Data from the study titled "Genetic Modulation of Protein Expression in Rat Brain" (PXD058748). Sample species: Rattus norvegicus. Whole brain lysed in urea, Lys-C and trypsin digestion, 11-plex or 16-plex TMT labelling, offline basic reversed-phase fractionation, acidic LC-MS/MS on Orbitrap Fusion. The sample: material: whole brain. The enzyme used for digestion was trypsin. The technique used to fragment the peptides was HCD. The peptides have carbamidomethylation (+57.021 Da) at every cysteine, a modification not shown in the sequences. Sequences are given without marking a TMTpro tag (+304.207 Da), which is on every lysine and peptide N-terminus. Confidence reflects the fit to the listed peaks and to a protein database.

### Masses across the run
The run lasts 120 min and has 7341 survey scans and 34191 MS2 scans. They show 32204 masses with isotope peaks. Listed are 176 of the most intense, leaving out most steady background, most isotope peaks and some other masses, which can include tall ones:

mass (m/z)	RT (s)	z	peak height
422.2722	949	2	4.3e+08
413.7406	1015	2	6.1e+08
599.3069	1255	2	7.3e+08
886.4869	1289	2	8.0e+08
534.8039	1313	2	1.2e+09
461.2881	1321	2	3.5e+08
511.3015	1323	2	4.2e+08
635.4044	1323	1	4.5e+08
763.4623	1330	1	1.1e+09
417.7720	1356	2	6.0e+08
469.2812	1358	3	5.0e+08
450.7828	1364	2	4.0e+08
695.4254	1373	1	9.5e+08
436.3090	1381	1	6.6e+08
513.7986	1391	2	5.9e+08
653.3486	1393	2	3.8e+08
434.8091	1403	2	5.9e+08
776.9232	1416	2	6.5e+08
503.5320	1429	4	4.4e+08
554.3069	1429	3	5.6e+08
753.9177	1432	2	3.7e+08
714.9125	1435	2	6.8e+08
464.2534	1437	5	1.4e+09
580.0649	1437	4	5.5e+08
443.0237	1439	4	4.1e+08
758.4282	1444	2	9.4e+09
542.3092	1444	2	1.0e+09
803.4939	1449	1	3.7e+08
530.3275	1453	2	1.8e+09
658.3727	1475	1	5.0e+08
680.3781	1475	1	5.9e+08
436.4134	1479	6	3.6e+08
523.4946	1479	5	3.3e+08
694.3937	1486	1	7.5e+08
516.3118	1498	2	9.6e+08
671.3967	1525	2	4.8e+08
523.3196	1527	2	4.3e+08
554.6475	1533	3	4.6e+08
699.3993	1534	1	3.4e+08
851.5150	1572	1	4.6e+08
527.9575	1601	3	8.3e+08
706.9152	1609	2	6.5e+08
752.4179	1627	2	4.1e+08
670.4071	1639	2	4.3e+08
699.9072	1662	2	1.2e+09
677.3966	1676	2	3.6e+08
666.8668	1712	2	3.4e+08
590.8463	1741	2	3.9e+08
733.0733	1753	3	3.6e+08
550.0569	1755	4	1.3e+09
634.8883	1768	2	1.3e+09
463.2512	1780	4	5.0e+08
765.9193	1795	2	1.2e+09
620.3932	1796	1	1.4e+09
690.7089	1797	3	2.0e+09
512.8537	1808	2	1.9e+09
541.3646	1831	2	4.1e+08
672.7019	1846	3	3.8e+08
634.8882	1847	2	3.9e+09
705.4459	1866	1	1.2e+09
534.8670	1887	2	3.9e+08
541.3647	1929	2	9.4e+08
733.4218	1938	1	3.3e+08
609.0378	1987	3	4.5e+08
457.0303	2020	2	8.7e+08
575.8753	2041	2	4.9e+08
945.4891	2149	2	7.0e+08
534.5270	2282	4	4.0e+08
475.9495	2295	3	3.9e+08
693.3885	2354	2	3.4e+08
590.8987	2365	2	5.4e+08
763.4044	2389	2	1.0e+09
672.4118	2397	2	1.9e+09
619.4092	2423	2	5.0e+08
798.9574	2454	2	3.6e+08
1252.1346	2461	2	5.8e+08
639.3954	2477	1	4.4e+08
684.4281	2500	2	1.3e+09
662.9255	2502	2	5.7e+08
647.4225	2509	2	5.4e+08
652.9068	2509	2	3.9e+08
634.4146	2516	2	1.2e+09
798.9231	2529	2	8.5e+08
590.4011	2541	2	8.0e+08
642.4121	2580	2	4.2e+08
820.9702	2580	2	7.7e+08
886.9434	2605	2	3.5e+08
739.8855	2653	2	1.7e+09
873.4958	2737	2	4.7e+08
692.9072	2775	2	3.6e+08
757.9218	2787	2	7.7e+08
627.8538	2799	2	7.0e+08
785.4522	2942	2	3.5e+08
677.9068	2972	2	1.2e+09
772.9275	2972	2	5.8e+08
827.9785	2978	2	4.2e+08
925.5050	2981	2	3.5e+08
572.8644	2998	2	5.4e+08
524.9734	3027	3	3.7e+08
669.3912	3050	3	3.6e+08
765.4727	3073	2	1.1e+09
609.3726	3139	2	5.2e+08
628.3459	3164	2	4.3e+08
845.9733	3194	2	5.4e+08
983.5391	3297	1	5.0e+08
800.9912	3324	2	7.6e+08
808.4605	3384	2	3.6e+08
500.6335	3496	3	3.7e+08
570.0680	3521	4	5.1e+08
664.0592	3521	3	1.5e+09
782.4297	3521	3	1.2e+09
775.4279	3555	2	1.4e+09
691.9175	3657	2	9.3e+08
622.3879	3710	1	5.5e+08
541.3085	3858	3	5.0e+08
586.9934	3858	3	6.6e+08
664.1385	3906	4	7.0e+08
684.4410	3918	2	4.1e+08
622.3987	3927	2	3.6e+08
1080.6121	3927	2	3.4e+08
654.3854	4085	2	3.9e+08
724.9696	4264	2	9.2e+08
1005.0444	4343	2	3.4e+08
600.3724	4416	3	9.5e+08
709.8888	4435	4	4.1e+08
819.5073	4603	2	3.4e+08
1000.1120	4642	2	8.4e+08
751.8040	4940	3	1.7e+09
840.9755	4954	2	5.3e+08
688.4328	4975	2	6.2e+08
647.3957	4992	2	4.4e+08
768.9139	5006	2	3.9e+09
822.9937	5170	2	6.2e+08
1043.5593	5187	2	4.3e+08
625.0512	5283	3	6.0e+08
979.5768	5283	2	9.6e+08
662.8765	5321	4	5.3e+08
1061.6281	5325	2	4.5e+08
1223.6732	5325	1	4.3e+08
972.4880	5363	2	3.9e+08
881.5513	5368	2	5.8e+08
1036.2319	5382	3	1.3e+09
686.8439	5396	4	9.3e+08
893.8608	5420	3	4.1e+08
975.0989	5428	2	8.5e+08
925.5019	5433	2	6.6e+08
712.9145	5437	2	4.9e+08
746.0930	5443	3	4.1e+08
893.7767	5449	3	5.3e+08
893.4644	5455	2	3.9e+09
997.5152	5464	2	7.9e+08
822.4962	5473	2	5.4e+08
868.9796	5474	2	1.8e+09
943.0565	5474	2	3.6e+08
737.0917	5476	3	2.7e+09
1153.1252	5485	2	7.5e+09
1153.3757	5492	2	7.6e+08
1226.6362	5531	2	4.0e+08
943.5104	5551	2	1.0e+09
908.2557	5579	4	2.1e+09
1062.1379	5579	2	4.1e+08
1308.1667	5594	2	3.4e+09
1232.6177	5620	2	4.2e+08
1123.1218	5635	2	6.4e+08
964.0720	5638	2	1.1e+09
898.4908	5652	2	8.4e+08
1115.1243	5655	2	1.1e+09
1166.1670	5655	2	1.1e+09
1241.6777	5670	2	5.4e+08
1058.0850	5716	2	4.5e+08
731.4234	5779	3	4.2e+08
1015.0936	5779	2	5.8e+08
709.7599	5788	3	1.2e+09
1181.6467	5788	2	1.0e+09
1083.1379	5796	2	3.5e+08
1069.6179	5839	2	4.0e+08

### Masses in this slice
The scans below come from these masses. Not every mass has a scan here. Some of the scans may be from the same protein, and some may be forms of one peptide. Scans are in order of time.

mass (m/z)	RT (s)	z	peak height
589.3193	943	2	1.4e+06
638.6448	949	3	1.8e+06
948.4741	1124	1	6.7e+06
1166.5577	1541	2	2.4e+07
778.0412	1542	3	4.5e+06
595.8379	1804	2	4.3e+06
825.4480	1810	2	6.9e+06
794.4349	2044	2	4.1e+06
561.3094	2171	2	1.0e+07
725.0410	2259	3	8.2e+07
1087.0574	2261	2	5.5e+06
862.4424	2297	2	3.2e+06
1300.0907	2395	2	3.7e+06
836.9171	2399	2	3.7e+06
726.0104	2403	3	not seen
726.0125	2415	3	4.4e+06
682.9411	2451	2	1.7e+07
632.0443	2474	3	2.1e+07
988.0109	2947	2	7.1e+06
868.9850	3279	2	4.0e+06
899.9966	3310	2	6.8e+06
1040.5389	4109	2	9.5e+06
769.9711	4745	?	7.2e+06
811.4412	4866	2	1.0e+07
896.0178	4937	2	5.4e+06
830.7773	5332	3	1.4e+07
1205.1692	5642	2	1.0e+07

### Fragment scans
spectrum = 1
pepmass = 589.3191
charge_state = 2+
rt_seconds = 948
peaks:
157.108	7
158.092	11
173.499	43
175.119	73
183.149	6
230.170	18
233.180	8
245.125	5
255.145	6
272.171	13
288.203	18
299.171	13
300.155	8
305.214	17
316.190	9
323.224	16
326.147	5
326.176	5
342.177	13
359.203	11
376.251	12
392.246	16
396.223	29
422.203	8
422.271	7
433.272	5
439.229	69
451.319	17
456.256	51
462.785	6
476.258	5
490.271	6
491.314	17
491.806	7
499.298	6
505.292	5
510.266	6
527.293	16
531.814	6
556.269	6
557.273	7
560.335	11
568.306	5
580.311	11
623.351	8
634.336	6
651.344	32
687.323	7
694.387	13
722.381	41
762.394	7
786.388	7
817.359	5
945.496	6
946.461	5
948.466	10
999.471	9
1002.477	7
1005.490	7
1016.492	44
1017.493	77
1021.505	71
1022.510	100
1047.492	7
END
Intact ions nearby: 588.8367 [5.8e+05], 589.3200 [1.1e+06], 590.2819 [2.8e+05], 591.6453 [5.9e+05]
Match: SVCAPPSR
Match confidence: 0.99
Lower-ranked matches: none in contention
Protein: Nuclear pore membrane glycoprotein 210 (Nup210, P11654)
Peak labels:
y1-H2O 157.108
y1-NH3 158.092
y1 175.119
y2-NH3 245.125
y5-H2O++ 255.145
cleaved tag 305.214
y3-NH3 342.177
y3 359.203
b1 392.246
y4-NH3 439.229
y4 456.256
b2 491.314
y5-NH3 510.266
y5 527.293
prec-H2O++ 580.311
a3 623.351
b3 651.344
y6 687.323
a4 694.387
b4 722.381
y7 786.388

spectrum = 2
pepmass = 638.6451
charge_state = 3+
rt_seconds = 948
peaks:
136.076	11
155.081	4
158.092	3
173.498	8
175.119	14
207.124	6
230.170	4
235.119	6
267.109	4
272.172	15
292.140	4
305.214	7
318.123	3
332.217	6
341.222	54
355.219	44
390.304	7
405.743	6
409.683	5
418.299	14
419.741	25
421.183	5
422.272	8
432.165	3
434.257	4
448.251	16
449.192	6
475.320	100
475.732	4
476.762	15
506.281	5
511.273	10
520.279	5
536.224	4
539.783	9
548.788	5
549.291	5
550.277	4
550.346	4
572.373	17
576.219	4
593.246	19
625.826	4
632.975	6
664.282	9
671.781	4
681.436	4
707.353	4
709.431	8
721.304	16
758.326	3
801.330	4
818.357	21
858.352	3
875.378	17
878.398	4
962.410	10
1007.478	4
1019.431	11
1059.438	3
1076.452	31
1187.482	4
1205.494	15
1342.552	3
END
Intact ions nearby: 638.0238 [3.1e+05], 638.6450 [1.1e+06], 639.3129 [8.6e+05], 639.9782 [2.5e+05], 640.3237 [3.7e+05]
Match: LGPHEGGSGPGAGSGGCR
Match confidence: 0.99
Lower-ranked matches: none in contention
Protein: Voltage-gated potassium channel KCNC4 (Kcnc4, Q63734)
Peak labels:
internal GP 155.081
y1-NH3 158.092
y1 175.119
internal PH-CO 207.124
internal PH 235.119
internal HE 267.109
internal GPH 292.140
cleaved tag 305.214
y2-NH3 318.123
b4++ 355.219
a1 390.304
y9++ 409.683
b1 418.299
b5++ 419.741
internal GPHE 421.183
y4-NH3 432.165
b6++ 448.251
y4 449.192
b2 475.320
b7++ 476.762
b8-H2O++ 511.273
b8++ 520.279
y5 536.224
b9-H2O++ 539.783
b9++ 548.788
b9++ isotope 549.291
b3 572.373
y6-NH3 576.219
y6 593.246
b11++ 625.826
prec-NH3+++ 632.975
y7 664.282
y15++ 671.781
a4 681.436
b4 709.431
y8 721.304
y9-NH3 801.330
y9 818.357
y10-NH3 858.352
y10 875.378
y11 962.410
y12 1019.431
y13 1076.452
y14-H2O 1187.482
y14 1205.494
y15 1342.552

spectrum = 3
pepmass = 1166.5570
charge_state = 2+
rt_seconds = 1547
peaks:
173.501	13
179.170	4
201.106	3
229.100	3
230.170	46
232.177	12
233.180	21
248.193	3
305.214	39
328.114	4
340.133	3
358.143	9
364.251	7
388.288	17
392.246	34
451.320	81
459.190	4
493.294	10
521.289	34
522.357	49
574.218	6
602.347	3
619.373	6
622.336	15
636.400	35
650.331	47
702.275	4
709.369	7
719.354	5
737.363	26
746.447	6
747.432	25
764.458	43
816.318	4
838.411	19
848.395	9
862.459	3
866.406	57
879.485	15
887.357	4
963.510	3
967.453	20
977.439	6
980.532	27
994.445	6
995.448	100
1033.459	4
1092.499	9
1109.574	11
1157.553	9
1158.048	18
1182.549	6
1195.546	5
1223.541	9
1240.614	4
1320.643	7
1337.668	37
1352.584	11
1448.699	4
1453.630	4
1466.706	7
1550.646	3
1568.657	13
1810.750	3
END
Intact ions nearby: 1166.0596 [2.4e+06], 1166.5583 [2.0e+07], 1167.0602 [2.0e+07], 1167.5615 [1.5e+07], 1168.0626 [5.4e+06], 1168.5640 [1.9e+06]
Match: SEESEEPMETDQNAK
Match confidence: 0.99
Lower-ranked matches: none in contention
Protein: Heat shock 70 kDa protein 4 (Hspa4, O88600)
Peak labels:
internal PM-CO 201.106
internal PM 229.100
cleaved tag 305.214
internal EPM-H2O 340.133
internal EPM 358.143
a1 364.251
b1 392.246
y1 451.320
internal PMET 459.190
a2 493.294
b2 521.289
y2 522.357
internal PMETD 574.218
y3-NH3 619.373
a3 622.336
y3 636.400
b3 650.331
internal PMETDQ 702.275
a4 709.369
b4-H2O 719.354
b4 737.363
y4-H2O 746.447
y4-NH3 747.432
y4 764.458
a5 838.411
b5-H2O 848.395
y5-NH3 862.459
b5 866.406
y5 879.485
y6-NH3 963.510
a6 967.453
b6-H2O 977.439
y6 980.532
b6 995.448
b7 1092.499
y7 1109.574
prec-H2O++ 1157.553
prec-NH3++ 1158.048
a8 1195.546
b8 1223.541
y8 1240.614
y9-NH3 1320.643
y9 1337.668
b9 1352.584
y10-H2O 1448.699
b10 1453.630
y10 1466.706
b11-H2O 1550.646
b11 1568.657
b13 1810.750

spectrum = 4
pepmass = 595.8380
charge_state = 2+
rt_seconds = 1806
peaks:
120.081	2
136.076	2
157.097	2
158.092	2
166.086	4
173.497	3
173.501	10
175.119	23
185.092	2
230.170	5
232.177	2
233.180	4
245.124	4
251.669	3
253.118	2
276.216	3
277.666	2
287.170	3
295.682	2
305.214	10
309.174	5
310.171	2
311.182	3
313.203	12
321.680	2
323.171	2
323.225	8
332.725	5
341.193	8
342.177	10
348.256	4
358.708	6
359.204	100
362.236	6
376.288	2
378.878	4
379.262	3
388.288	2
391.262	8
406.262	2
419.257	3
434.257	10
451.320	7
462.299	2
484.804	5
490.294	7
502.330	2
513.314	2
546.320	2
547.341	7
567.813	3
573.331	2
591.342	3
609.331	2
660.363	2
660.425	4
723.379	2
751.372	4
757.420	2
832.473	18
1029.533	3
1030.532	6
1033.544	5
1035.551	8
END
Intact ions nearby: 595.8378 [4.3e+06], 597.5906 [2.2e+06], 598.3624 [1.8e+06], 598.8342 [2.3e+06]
Match: EILGDPSR
Match confidence: 0.85
Lower-ranked matches: anything else - 0.15
Protein: Ribonuclease L (2',5'-oligoisoadenylate synthetase-dependent) (Rnasel, A6ICV9)
Peak labels:
internal PS-CO 157.097
y1-NH3 158.092
y1 175.119
internal PS 185.092
y2-NH3 245.124
cleaved tag 305.214
y3-H2O 341.193
y3-NH3 342.177
y3 359.204
a1 406.262
b1 434.257
b2 547.341
b3 660.425
y7 757.420
b5 832.473

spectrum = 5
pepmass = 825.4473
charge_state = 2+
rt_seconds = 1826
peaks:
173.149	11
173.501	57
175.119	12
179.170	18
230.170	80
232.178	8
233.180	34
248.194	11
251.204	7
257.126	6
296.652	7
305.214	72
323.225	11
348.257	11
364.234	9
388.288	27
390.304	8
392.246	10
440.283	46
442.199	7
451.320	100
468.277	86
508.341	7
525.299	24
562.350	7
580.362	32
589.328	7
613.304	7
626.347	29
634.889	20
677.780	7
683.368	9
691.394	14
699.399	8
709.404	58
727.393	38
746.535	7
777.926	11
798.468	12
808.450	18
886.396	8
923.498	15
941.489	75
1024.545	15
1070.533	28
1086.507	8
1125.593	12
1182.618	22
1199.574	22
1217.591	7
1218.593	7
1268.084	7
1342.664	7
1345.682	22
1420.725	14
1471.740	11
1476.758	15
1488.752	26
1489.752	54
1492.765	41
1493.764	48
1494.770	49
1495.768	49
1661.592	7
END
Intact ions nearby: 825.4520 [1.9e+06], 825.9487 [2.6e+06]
Match: YGTTVDEEK
Match confidence: 0.99
Lower-ranked matches: none in contention
Protein: Teneurin transmembrane protein 4 (Tenm4, A0ABK0LJN5)
Peak labels:
cleaved tag 305.214
a1 440.283
y1 451.320
b1 468.277
b2 525.299
y2-H2O 562.350
y2 580.362
b3 626.347
y3-H2O 691.394
a4 699.399
y3 709.404
b4 727.393
b5-H2O 808.450
y5 923.498
b6 941.489
y6 1024.545
b7 1070.533
y7 1125.593
y8 1182.618
b8 1199.574

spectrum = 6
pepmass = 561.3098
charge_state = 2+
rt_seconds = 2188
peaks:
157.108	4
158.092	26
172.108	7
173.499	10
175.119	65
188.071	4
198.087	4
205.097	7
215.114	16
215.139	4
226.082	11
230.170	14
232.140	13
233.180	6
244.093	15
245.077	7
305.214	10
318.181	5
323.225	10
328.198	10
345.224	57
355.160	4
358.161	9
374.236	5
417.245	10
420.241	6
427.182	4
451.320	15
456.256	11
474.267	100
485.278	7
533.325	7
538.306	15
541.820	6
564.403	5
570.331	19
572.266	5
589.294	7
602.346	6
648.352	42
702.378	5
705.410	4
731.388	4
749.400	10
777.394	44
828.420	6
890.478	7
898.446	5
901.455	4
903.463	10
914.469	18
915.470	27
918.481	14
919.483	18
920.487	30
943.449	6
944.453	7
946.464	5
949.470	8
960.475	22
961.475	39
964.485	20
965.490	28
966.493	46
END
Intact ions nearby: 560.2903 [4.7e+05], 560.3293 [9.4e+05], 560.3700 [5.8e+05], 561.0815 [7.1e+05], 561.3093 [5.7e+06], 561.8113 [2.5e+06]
Match: DLDELGR
Match confidence: 0.70
Lower-ranked matches: anything else - 0.30
Peak labels:
y1-H2O 157.108
y1-NH3 158.092
y1 175.119
y2-NH3 215.114
y2 232.140
internal DE 245.077
cleaved tag 305.214
y3-NH3 328.198
y3 345.224
internal LDE 358.161
b1 420.241
y4-H2O 456.256
y4 474.267
b2 533.325
y5-NH3 572.266
y5 589.294
b3 648.352
y6 702.378
a4 749.400
b4 777.394
b5 890.478

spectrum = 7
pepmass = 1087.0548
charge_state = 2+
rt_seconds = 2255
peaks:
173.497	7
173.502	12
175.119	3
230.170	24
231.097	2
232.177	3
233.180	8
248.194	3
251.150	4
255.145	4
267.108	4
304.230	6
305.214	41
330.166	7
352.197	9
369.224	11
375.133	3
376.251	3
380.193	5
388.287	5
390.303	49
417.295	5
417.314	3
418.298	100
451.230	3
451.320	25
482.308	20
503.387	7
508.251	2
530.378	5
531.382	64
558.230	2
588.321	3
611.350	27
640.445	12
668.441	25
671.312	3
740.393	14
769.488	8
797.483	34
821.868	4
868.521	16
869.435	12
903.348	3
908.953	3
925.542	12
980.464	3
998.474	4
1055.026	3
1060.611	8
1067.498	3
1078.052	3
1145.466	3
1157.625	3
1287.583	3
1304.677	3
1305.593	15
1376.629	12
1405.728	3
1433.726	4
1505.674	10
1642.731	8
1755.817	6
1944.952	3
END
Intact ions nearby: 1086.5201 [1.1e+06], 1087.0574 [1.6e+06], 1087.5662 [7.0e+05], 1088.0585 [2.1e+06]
Match: IIHEAGYSEEECK
Match confidence: 0.99
Lower-ranked matches: none in contention
Protein: Guanine nucleotide-binding protein G(i) subunit alpha-1 (Gnai1, P10824)
Peak labels:
internal IH 251.150
internal HE 267.108
cleaved tag 305.214
internal IHE 380.193
a1 390.303
b1 418.298
internal IHEA 451.230
y1 451.320
a2 503.387
b2 531.382
b8++ 588.321
y2 611.350
a3 640.445
b3 668.441
y3 740.393
a4 769.488
b4 797.483
y11++ 821.868
b5 868.521
y4 869.435
b6 925.542
y5-H2O 980.464
y5 998.474
y6-H2O 1067.498
prec-H2O++ 1078.052
b8-H2O 1157.625
y8-H2O 1287.583
b9 1304.677
y8 1305.593
y9 1376.629
a10 1405.728
b10 1433.726
y10 1505.674
y11 1642.731
y12 1755.817

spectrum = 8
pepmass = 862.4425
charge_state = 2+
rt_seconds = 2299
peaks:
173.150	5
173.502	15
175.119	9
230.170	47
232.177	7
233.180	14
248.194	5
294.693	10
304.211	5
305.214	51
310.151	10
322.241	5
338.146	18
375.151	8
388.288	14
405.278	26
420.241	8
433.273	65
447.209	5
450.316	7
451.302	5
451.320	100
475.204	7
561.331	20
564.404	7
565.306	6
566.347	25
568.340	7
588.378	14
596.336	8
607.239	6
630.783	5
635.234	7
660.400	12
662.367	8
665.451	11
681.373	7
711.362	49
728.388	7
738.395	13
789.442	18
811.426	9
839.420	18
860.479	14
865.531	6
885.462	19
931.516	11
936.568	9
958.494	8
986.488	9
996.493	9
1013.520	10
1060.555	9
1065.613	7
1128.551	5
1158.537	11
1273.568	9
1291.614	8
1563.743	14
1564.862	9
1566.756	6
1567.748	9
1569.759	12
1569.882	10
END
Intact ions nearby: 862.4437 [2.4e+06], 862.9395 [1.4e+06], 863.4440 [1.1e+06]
Match: QYDQFGDDK
Match confidence: 0.99
Lower-ranked matches: none in contention
Protein: DnaJ (Hsp40) homolog, subfamily B, member 12 (Dnajb12, Q5FVC4)
Peak labels:
cleaved tag 305.214
a1 405.278
b1 433.273
y1 451.320
y2 566.347
a2 568.340
b2 596.336
y3 681.373
b3 711.362
y4 738.395
a4 811.426
b4 839.420
y5 885.462
a5 958.494
b5 986.488
y6-NH3 996.493
y6 1013.520
y7 1128.551
b7 1158.537
b8 1273.568
y8 1291.614
Apparently also in the isolation window: QQVEAAETIK [z=2] - b2 561.331, y2 564.404, b3 660.400, y3 665.451, b4 789.442, b5 860.479, y5 865.531, b6 931.516, y6 936.568, b7 1060.555, y7 1065.613

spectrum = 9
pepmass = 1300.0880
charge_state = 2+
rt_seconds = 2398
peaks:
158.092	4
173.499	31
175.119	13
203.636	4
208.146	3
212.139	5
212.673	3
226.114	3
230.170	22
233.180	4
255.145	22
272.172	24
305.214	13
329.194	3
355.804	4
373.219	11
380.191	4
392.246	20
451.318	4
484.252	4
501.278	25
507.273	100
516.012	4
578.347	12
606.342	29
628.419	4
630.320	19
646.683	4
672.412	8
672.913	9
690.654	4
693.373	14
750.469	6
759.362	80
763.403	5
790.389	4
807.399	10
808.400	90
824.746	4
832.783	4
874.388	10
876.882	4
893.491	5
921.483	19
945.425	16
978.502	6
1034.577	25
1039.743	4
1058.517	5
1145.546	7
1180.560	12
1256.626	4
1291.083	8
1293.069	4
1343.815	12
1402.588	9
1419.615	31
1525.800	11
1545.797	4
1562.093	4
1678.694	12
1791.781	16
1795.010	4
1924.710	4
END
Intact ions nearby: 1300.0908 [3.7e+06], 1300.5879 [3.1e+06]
Match: SDVSDIGSDNCSLADEEQTPR
Match confidence: 0.99
Lower-ranked matches: none in contention
Protein: ARFGEF family member 3 (Arfgef3, A0A8I5ZMK5)
Peak labels:
y1-NH3 158.092
y1 175.119
y2-NH3 255.145
y2 272.172
cleaved tag 305.214
y3 373.219
b1 392.246
y4-NH3 484.252
y4 501.278
b2 507.273
a3 578.347
b3 606.342
y5 630.320
b4 693.373
y6 759.362
b5-H2O 790.389
b5 808.400
y7 874.388
a6 893.491
b6 921.483
y8 945.425
b7 978.502
y9 1058.517
y10 1145.546
b9 1180.560
prec-H2O++ 1291.083
y12-NH3 1402.588
y12 1419.615
y15 1678.694
y16 1791.781

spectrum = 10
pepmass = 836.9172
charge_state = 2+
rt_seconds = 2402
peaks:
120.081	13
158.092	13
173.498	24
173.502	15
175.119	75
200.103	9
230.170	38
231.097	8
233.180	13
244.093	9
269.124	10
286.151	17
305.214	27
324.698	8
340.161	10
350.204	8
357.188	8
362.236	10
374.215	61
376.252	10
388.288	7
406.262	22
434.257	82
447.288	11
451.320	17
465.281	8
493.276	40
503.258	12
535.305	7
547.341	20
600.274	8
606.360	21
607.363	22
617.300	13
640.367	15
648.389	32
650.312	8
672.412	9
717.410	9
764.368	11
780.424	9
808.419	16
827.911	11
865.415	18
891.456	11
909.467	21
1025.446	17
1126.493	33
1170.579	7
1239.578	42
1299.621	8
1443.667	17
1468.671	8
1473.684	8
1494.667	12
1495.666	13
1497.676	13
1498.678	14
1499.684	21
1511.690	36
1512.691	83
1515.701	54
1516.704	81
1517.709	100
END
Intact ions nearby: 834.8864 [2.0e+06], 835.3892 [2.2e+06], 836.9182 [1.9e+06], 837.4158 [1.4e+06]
Match: ELTCTFNEAQR
Match confidence: 0.99
Lower-ranked matches: none in contention
Protein: G protein-coupled receptor kinase 3 (Grk3, P26819)
Peak labels:
F immonium 120.081
y1-NH3 158.092
y1 175.119
internal AQ 200.103
internal NE 244.093
y2-NH3 286.151
cleaved tag 305.214
y3-NH3 357.188
y3 374.215
a1 406.262
b1 434.257
y4 503.258
b2 547.341
y5-NH3 600.274
y5 617.300
b3 648.389
y6 764.368
a4 780.424
b4 808.419
prec-H2O++ 827.911
y7 865.415
b5-H2O 891.456
b5 909.467
y8 1025.446
y9 1126.493
b7 1170.579
y10 1239.578
b8 1299.621

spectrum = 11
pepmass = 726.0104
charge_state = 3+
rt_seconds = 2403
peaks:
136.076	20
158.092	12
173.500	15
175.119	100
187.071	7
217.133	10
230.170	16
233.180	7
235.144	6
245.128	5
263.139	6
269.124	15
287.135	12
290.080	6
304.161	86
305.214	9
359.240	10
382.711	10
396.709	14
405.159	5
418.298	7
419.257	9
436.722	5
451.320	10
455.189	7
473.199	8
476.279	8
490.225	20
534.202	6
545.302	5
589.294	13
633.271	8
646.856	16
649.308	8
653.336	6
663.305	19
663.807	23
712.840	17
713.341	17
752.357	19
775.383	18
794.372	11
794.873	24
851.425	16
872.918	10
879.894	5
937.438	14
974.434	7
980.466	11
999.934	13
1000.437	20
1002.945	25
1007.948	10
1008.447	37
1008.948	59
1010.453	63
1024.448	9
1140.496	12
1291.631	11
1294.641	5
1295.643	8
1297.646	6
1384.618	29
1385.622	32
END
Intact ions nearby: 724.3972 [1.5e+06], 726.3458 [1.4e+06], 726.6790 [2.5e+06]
Match: NGCRPFCEVYVGEER
Match confidence: 0.99
Lower-ranked matches: none in contention
Protein: Cyclin-G-associated kinase (Gak, P97874)
Peak labels:
Y immonium 136.076
y1-NH3 158.092
y1 175.119
internal GE 187.071
internal PF-CO 217.133
internal VY-CO 235.144
internal PF 245.128
internal VY 263.139
y2-NH3 287.135
internal CE 290.080
y2 304.161
cleaved tag 305.214
b4++ 396.709
internal PFC 405.159
b1 419.257
b5-NH3++ 436.722
y4-NH3 473.199
b2 476.279
y4 490.225
internal PFCE 534.202
y5 589.294
internal PFCEV 633.271
b8++ 663.305
b8++ isotope 663.807
b9++ 712.840
b9++ isotope 713.341
y6 752.357
b4-NH3 775.383
b10++ 794.372
y7 851.425
y8 980.466
y9 1140.496
y11 1384.618
y11 isotope 1385.622

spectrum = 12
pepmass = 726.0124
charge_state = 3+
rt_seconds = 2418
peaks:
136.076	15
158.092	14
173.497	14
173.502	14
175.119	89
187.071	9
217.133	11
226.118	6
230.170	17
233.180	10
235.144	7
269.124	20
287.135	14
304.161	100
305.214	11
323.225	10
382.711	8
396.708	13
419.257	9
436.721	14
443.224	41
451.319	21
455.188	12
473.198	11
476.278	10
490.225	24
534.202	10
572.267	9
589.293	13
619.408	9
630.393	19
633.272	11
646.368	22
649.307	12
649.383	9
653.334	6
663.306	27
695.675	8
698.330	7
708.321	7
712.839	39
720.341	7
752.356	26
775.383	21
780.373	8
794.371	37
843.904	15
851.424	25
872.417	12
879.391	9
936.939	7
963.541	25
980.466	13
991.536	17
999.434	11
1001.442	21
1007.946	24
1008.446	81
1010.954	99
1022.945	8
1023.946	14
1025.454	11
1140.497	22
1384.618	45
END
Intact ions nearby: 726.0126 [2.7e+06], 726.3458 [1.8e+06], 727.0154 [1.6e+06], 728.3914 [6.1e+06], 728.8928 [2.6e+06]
Same precursor as scan 11 and at about the same time. Shared peaks include scan 11's y2, y4, y5, y6, y7, y8, y9 and y11.
Match: NGCRPFCEVYVGEER
Match confidence: 0.99
Lower-ranked matches: none in contention
Protein: Cyclin-G-associated kinase (Gak, P97874)
Peak labels:
Y immonium 136.076
y1-NH3 158.092
y1 175.119
internal GE 187.071
y2-NH3 287.135
y2 304.161
cleaved tag 305.214
b4++ 396.708
b1 419.257
b5-NH3++ 436.721
y4-NH3 473.198
b2 476.278
y4 490.225
internal PFCE 534.202
y5-NH3 572.267
y5 589.293
internal PFCEV 633.272
b8++ 663.306
b9++ 712.839
prec-NH3+++ 720.341
y6 752.356
b4-NH3 775.383
b10++ 794.371
b11++ 843.904
y7 851.424
b12++ 872.417
y14++ 879.391
b13++ 936.939
y8 980.466
y9 1140.497
y11 1384.618

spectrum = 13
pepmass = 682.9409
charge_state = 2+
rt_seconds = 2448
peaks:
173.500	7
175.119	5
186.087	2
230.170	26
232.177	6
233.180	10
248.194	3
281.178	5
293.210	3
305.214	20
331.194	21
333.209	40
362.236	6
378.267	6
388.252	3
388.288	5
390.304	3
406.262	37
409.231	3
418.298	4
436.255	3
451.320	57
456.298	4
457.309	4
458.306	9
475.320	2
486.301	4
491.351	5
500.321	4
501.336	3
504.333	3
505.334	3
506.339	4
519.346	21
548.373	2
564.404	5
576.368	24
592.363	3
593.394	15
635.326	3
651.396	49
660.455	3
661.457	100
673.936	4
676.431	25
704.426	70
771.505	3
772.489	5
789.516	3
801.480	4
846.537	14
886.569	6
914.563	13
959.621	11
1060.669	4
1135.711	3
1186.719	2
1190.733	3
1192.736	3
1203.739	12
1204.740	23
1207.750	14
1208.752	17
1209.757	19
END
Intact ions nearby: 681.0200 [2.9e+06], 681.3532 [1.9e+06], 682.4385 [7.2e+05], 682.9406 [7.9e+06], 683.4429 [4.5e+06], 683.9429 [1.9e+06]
Match: TLGQPIK
Match confidence: 0.99
Lower-ranked matches: none in contention
Protein: Heat shock 70 kDa protein 4 (Hspa4, O88600)
Peak labels:
internal GQ 186.087
cleaved tag 305.214
a1 378.267
b1 406.262
y1 451.320
a2 491.351
b2-H2O 501.336
b2 519.346
a3 548.373
y2 564.404
b3 576.368
y3 661.457
prec-H2O++ 673.936
a4 676.431
b4 704.426
y4-H2O 771.505
y4-NH3 772.489
y4 789.516
b5 801.480
y5 846.537
a6 886.569
b6 914.563
y6 959.621

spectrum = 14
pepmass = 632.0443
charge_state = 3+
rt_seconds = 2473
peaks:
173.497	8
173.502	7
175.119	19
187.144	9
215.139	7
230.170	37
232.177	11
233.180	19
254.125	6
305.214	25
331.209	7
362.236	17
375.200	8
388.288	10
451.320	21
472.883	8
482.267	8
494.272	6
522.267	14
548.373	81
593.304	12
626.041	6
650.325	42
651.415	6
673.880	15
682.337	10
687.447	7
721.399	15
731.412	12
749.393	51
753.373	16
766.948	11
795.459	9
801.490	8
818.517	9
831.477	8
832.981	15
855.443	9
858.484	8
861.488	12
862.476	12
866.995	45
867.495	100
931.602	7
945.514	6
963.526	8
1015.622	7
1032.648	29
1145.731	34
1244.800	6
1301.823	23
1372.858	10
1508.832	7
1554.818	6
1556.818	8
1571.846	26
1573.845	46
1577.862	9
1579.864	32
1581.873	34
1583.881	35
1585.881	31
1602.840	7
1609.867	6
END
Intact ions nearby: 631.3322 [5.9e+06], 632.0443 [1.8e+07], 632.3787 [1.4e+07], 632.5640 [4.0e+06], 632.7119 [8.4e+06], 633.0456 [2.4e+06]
Match: GCAGVITLNRPK
Match confidence: 0.99
Lower-ranked matches: none in contention
Protein: 3-hydroxyisobutyryl-CoA hydrolase, mitochondrial (Hibch, Q5XIE6)
Peak labels:
cleaved tag 305.214
b1 362.236
y1 451.320
a2 494.272
b2 522.267
y2 548.373
b3 593.304
prec-H2O+++ 626.041
b4 650.325
y9++ 651.415
b10++ 673.880
y3-NH3 687.447
a5 721.399
b5 749.393
y11++ 766.948
y4-NH3 801.490
y4 818.517
b6 862.476
y5 931.602
b7-H2O 945.514
b7 963.526
y6-NH3 1015.622
y6 1032.648
y7 1145.731
y8 1244.800
y9 1301.823
y10 1372.858

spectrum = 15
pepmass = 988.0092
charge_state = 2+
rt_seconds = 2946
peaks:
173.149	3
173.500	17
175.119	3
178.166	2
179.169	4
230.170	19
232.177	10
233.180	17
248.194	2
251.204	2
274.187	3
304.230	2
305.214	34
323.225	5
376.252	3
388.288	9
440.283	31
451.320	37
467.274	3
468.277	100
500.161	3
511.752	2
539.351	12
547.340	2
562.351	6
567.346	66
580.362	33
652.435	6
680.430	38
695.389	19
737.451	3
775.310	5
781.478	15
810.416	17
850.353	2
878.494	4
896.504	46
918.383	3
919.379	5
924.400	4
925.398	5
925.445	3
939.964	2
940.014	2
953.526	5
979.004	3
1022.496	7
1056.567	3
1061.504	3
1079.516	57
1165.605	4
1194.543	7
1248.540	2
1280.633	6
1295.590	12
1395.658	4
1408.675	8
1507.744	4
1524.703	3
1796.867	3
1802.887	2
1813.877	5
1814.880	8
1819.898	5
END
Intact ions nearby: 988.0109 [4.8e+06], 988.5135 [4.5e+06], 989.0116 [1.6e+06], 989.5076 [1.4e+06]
Match: YVLTDGPDDDEK
Match confidence: 0.99
Lower-ranked matches: none in contention
Protein: Tubulin-specific chaperone E (Tbce, Q5FVQ9)
Peak labels:
cleaved tag 305.214
a1 440.283
y1 451.320
b1 468.277
y6++ 511.752
a2 539.351
y2-H2O 562.351
b2 567.346
y2 580.362
a3 652.435
b3 680.430
y3 695.389
b4 781.478
y4 810.416
b5-H2O 878.494
b5 896.504
y5 925.445
b6 953.526
prec-H2O++ 979.004
y6 1022.496
y7-H2O 1061.504
y7 1079.516
b8 1165.605
y8 1194.543
b9 1280.633
y9 1295.590
b10 1395.658
y10 1408.675
y11 1507.744
b11 1524.703

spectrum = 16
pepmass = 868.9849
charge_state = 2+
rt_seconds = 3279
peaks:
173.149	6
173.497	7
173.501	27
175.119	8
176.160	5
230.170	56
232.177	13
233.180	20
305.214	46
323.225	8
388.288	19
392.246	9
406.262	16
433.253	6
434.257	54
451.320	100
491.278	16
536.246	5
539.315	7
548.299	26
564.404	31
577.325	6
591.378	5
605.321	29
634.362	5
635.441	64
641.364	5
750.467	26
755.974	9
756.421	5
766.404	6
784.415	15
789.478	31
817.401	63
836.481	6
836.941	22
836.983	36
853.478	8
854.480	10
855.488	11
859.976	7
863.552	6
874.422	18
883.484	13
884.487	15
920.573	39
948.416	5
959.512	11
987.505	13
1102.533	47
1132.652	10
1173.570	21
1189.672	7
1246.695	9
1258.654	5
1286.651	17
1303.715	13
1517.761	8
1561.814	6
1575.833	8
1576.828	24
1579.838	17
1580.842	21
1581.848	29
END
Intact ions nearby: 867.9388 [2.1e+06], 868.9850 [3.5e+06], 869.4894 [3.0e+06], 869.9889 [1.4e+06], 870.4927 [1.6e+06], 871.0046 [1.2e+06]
Match: EGGGPDGLDALK
Match confidence: 0.99
Lower-ranked matches: none in contention
Protein: PiggyBac transposable element derived 5 (Pgbd5, D3ZSZ4)
Peak labels:
cleaved tag 305.214
a1 406.262
b1 434.257
y1 451.320
b2 491.278
b3 548.299
y2 564.404
a4 577.325
b4 605.321
y3 635.441
y4 750.467
b6 817.401
prec-H2O++ 859.976
y5 863.552
b7 874.422
y6 920.573
a8 959.512
b8 987.505
b9 1102.533
y8 1132.652
b10 1173.570
y9 1189.672
y10 1246.695
a11 1258.654
b11 1286.651
y11 1303.715

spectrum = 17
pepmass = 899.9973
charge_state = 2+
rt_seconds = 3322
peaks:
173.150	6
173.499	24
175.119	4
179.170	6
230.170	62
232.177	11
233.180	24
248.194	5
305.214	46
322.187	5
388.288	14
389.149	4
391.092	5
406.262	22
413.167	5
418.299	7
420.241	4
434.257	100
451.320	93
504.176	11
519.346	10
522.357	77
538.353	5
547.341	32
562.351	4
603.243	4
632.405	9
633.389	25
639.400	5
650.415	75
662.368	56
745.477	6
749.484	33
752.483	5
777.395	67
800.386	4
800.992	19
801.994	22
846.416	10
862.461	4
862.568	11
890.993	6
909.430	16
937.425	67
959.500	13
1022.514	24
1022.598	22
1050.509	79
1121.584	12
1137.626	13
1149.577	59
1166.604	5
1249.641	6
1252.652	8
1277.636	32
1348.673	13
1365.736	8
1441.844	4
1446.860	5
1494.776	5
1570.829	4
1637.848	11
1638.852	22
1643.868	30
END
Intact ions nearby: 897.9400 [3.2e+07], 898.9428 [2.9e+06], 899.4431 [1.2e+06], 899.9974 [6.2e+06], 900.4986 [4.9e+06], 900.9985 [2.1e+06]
Match: EIDDCLVQAK
Match confidence: 0.99
Lower-ranked matches: none in contention
Protein: Receptor expression-enhancing protein (Reep1, A0A8I6AG42)
Peak labels:
cleaved tag 305.214
internal DCL 389.149
internal DDC 391.092
a1 406.262
b1 434.257
y1 451.320
internal IDDC 504.176
a2 519.346
y2 522.357
b2 547.341
y3-H2O 632.405
y3-NH3 633.389
y3 650.415
b3 662.368
y4 749.484
b4 777.395
y5 862.568
prec-H2O++ 890.993
a5 909.430
b5 937.425
a6 1022.514
y6 1022.598
b6 1050.509
a7 1121.584
y7 1137.626
b7 1149.577
a8 1249.641
y8 1252.652
b8 1277.636
b9 1348.673
y9 1365.736

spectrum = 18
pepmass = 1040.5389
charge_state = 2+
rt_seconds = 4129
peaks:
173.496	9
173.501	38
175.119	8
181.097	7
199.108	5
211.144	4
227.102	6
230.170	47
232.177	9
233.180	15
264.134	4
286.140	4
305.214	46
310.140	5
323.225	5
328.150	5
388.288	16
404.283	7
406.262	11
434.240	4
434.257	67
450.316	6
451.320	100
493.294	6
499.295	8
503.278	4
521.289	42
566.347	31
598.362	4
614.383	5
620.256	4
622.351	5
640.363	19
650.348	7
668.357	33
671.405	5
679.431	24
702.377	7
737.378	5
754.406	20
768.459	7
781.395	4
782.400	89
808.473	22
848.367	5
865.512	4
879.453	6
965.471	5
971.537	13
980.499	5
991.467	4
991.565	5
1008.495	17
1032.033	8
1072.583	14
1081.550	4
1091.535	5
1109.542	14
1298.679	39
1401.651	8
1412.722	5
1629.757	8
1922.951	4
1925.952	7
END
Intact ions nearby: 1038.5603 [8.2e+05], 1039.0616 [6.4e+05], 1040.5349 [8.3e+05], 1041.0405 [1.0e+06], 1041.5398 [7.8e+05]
Match: ESFNPETYELDK
Match confidence: 0.99
Lower-ranked matches: none in contention
Protein: Selenide, water dikinase 1 (Sephs1, A6JLZ9)
Peak labels:
internal PE-CO 199.108
internal PE 227.102
cleaved tag 305.214
internal PET-H2O 310.140
internal PET 328.150
a1 406.262
b1 434.257
y1 451.320
a2 493.294
b2-H2O 503.278
b2 521.289
y2 566.347
internal PETYE 620.256
a3 640.363
b3-H2O 650.348
b3 668.357
y3 679.431
a4 754.406
b4 782.400
y4 808.473
b5 879.453
y5 971.537
a6 980.499
b6-NH3 991.467
b6 1008.495
prec-NH3++ 1032.033
y6 1072.583
a7 1081.550
b7-H2O 1091.535
b7 1109.542
y8 1298.679
b9 1401.651
y9 1412.722
b11 1629.757

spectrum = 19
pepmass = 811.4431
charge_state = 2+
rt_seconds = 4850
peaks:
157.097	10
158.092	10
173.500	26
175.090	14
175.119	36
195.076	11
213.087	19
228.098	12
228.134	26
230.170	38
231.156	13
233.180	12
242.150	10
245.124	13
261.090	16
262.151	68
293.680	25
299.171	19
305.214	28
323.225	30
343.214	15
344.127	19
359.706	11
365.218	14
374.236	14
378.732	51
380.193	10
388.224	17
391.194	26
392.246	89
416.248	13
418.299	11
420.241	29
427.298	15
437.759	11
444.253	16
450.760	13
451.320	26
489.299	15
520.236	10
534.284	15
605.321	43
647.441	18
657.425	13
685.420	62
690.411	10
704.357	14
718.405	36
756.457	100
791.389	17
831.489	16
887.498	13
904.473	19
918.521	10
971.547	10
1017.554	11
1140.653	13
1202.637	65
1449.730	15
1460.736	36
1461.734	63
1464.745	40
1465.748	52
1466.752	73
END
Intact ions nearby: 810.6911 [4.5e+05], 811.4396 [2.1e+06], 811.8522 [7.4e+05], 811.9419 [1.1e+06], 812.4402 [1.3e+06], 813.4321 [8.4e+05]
Match: DNALLSAIEESR
Match confidence: 0.90
Lower-ranked matches: none in contention
Protein: Nuclear pore complex protein Nup93 (Nup93, Q66HC5)
Peak labels:
y1-NH3 158.092
y1 175.119
y2-NH3 245.124
y2 262.151
internal NAL 299.171
cleaved tag 305.214
y3 391.194
a1 392.246
b1 420.241
y4 520.236
b2 534.284
b3 605.321
a4 690.411
y6 704.357
b4 718.405
y7 791.389
b5 831.489
y8 904.473
b6 918.521
b7-H2O 971.547
y9 1017.554
y11 1202.637

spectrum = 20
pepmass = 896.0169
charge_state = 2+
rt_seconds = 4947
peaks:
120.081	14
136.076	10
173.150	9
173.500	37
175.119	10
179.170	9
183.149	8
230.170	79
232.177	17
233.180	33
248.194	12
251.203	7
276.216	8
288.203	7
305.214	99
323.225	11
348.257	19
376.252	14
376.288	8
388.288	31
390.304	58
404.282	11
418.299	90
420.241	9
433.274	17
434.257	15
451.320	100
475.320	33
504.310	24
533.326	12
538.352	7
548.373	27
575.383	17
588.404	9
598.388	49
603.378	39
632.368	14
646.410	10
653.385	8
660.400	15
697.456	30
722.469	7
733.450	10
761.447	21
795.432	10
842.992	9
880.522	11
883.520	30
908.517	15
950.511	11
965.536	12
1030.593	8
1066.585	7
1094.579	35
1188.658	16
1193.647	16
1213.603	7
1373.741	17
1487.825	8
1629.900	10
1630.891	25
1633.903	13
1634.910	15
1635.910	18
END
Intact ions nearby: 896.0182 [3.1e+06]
Match: IGQGTFGEVFK
Match confidence: 0.99
Lower-ranked matches: none in contention
Protein: Cyclin-dependent kinase 9 (Cdk9, Q641Z4)
Peak labels:
F immonium 120.081
cleaved tag 305.214
a1 390.304
b1 418.299
y1 451.320
b2 475.320
a3 575.383
y2 598.388
b3 603.378
b4 660.400
y3 697.456
a5 733.450
b5 761.447
a6 880.522
y5 883.520
b6 908.517
b7 965.536
y6 1030.593
a8 1066.585
b8 1094.579
y8 1188.658
b9 1193.647
y10 1373.741

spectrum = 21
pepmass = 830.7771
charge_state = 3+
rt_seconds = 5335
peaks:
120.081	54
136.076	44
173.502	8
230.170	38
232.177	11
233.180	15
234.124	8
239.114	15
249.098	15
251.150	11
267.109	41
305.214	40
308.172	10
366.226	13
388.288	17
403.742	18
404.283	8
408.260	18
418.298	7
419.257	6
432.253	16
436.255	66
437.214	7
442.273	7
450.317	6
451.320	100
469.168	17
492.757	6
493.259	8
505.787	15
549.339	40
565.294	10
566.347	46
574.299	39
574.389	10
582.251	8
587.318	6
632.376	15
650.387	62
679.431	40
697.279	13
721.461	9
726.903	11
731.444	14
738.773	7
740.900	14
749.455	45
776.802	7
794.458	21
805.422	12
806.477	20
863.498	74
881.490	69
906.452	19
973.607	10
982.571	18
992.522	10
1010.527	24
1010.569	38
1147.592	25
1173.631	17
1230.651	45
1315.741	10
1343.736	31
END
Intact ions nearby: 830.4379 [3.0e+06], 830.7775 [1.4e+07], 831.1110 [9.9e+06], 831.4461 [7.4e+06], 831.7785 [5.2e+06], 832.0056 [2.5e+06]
Match: MLTVGGFYGLHESDLDK
Match confidence: 0.99
Lower-ranked matches: none in contention
Protein: a variant or close relative of 2-oxoglutarate dehydrogenase complex component E1 (Ogdh, Q5XI78)
Peak labels:
F immonium 120.081
Y immonium 136.076
internal HE-CO 239.114
internal HE-H2O 249.098
internal LH 251.150
internal HE 267.109
cleaved tag 305.214
internal GLH 308.172
a1 408.260
b1 436.255
internal GLHE 437.214
y1 451.320
internal HESD 469.168
b2 549.339
y7-H2O++ 565.294
y2 566.347
y7++ 574.299
b3-H2O 632.376
b3 650.387
y3 679.431
a4 721.461
b4-H2O 731.444
b11++ 740.900
b4 749.455
y4 794.458
b12++ 805.422
b5 806.477
b6 863.498
y5 881.490
b14++ 906.452
a7 982.571
y6-H2O 992.522
y6 1010.527
b7 1010.569
y7 1147.592
b8 1173.631
b9 1230.651
a10 1315.741
b10 1343.736

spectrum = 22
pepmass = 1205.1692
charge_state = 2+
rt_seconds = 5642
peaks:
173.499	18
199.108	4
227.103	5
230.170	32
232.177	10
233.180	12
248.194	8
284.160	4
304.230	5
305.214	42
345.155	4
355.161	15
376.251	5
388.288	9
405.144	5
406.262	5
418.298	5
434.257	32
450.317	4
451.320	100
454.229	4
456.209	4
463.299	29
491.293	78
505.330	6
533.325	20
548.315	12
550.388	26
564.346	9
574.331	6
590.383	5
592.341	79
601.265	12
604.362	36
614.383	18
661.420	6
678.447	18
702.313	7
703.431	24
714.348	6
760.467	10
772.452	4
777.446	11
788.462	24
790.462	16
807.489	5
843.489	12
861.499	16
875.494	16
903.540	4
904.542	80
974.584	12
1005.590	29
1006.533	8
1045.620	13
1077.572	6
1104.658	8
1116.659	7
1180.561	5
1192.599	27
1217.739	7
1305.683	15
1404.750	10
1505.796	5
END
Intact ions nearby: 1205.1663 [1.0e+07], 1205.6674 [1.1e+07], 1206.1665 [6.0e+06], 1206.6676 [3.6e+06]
Match: WTPVSMADLVTPEQVK
Match confidence: 0.99
Lower-ranked matches: none in contention
Protein: Cyclin-G-associated kinase (Gak, P97874)
Peak labels:
internal TP 199.108
internal PE 227.103
internal PVS 284.160
cleaved tag 305.214
internal PEQ 355.161
internal SMAD 405.144
y1 451.320
internal PEQV 454.229
internal TPEQ 456.209
a1 463.299
b1 491.293
y2 550.388
a2 564.346
b2-H2O 574.331
b2 592.341
internal PVSMAD 601.265
y3-NH3 661.420
y3 678.447
a4 760.467
b4 788.462
y4-NH3 790.462
y4 807.489
b5 875.494
y5 904.542
y6 1005.590
b6 1006.533
b7 1077.572
y7 1104.658
b8 1192.599
y8 1217.739
b9 1305.683
b10 1404.750
b11 1505.796

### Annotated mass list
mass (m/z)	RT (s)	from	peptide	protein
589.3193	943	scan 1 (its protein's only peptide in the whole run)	SVCAPPSR	Nup210 (rests on one peptide)
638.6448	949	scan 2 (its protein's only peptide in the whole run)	LGPHEGGSGPGAGSGGCR	Kcnc4 (rests on one peptide)
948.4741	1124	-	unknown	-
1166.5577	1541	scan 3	SEESEEPMETDQNAK	Hspa4
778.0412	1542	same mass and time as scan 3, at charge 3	SEESEEPMETDQNAK	Hspa4
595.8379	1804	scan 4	EILGDPSR	Rnasel
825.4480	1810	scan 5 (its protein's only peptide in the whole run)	YGTTVDEEK	Tenm4 (rests on one peptide)
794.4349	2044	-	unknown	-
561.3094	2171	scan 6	DLDELGR (uncertain)	-
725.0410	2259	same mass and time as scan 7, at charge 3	IIHEAGYSEEECK	Gnai1
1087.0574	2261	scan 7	IIHEAGYSEEECK	Gnai1
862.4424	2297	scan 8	QYDQFGDDK	Dnajb12
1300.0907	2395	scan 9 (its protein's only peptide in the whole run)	SDVSDIGSDNCSLADEEQTPR	Arfgef3 (rests on one peptide)
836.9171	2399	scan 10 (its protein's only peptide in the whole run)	ELTCTFNEAQR	Grk3 (rests on one peptide)
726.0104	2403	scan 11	NGCRPFCEVYVGEER	Gak
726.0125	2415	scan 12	NGCRPFCEVYVGEER	Gak
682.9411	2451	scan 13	TLGQPIK	Hspa4
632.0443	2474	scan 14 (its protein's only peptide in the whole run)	GCAGVITLNRPK	Hibch (rests on one peptide)
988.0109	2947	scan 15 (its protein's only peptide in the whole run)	YVLTDGPDDDEK	Tbce (rests on one peptide)
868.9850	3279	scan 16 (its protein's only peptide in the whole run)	EGGGPDGLDALK	Pgbd5 (rests on one peptide)
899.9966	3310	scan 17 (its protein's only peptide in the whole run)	EIDDCLVQAK	Reep1 (rests on one peptide)
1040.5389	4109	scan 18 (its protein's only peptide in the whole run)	ESFNPETYELDK	Sephs1 (rests on one peptide)
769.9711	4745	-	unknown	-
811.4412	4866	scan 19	DNALLSAIEESR	Nup93
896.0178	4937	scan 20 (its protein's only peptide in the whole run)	IGQGTFGEVFK	Cdk9 (rests on one peptide)
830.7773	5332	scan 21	MLTVGGFYGLHESDLDK	a variant or close relative of Ogdh
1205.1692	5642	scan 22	WTPVSMADLVTPEQVK	Gak

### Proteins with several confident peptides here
- Scans 3 and 13: 2 peptides of Heat shock 70 kDa protein 4 (Hspa4, O88600). These scans cover residues 503-517 and 680-686 of its 840 residues.
- Scans 11, 12 and 22: 2 peptides of Cyclin-G-associated kinase (Gak, P97874). These scans cover residues 591-605 and 1243-1258 of its 1305 residues.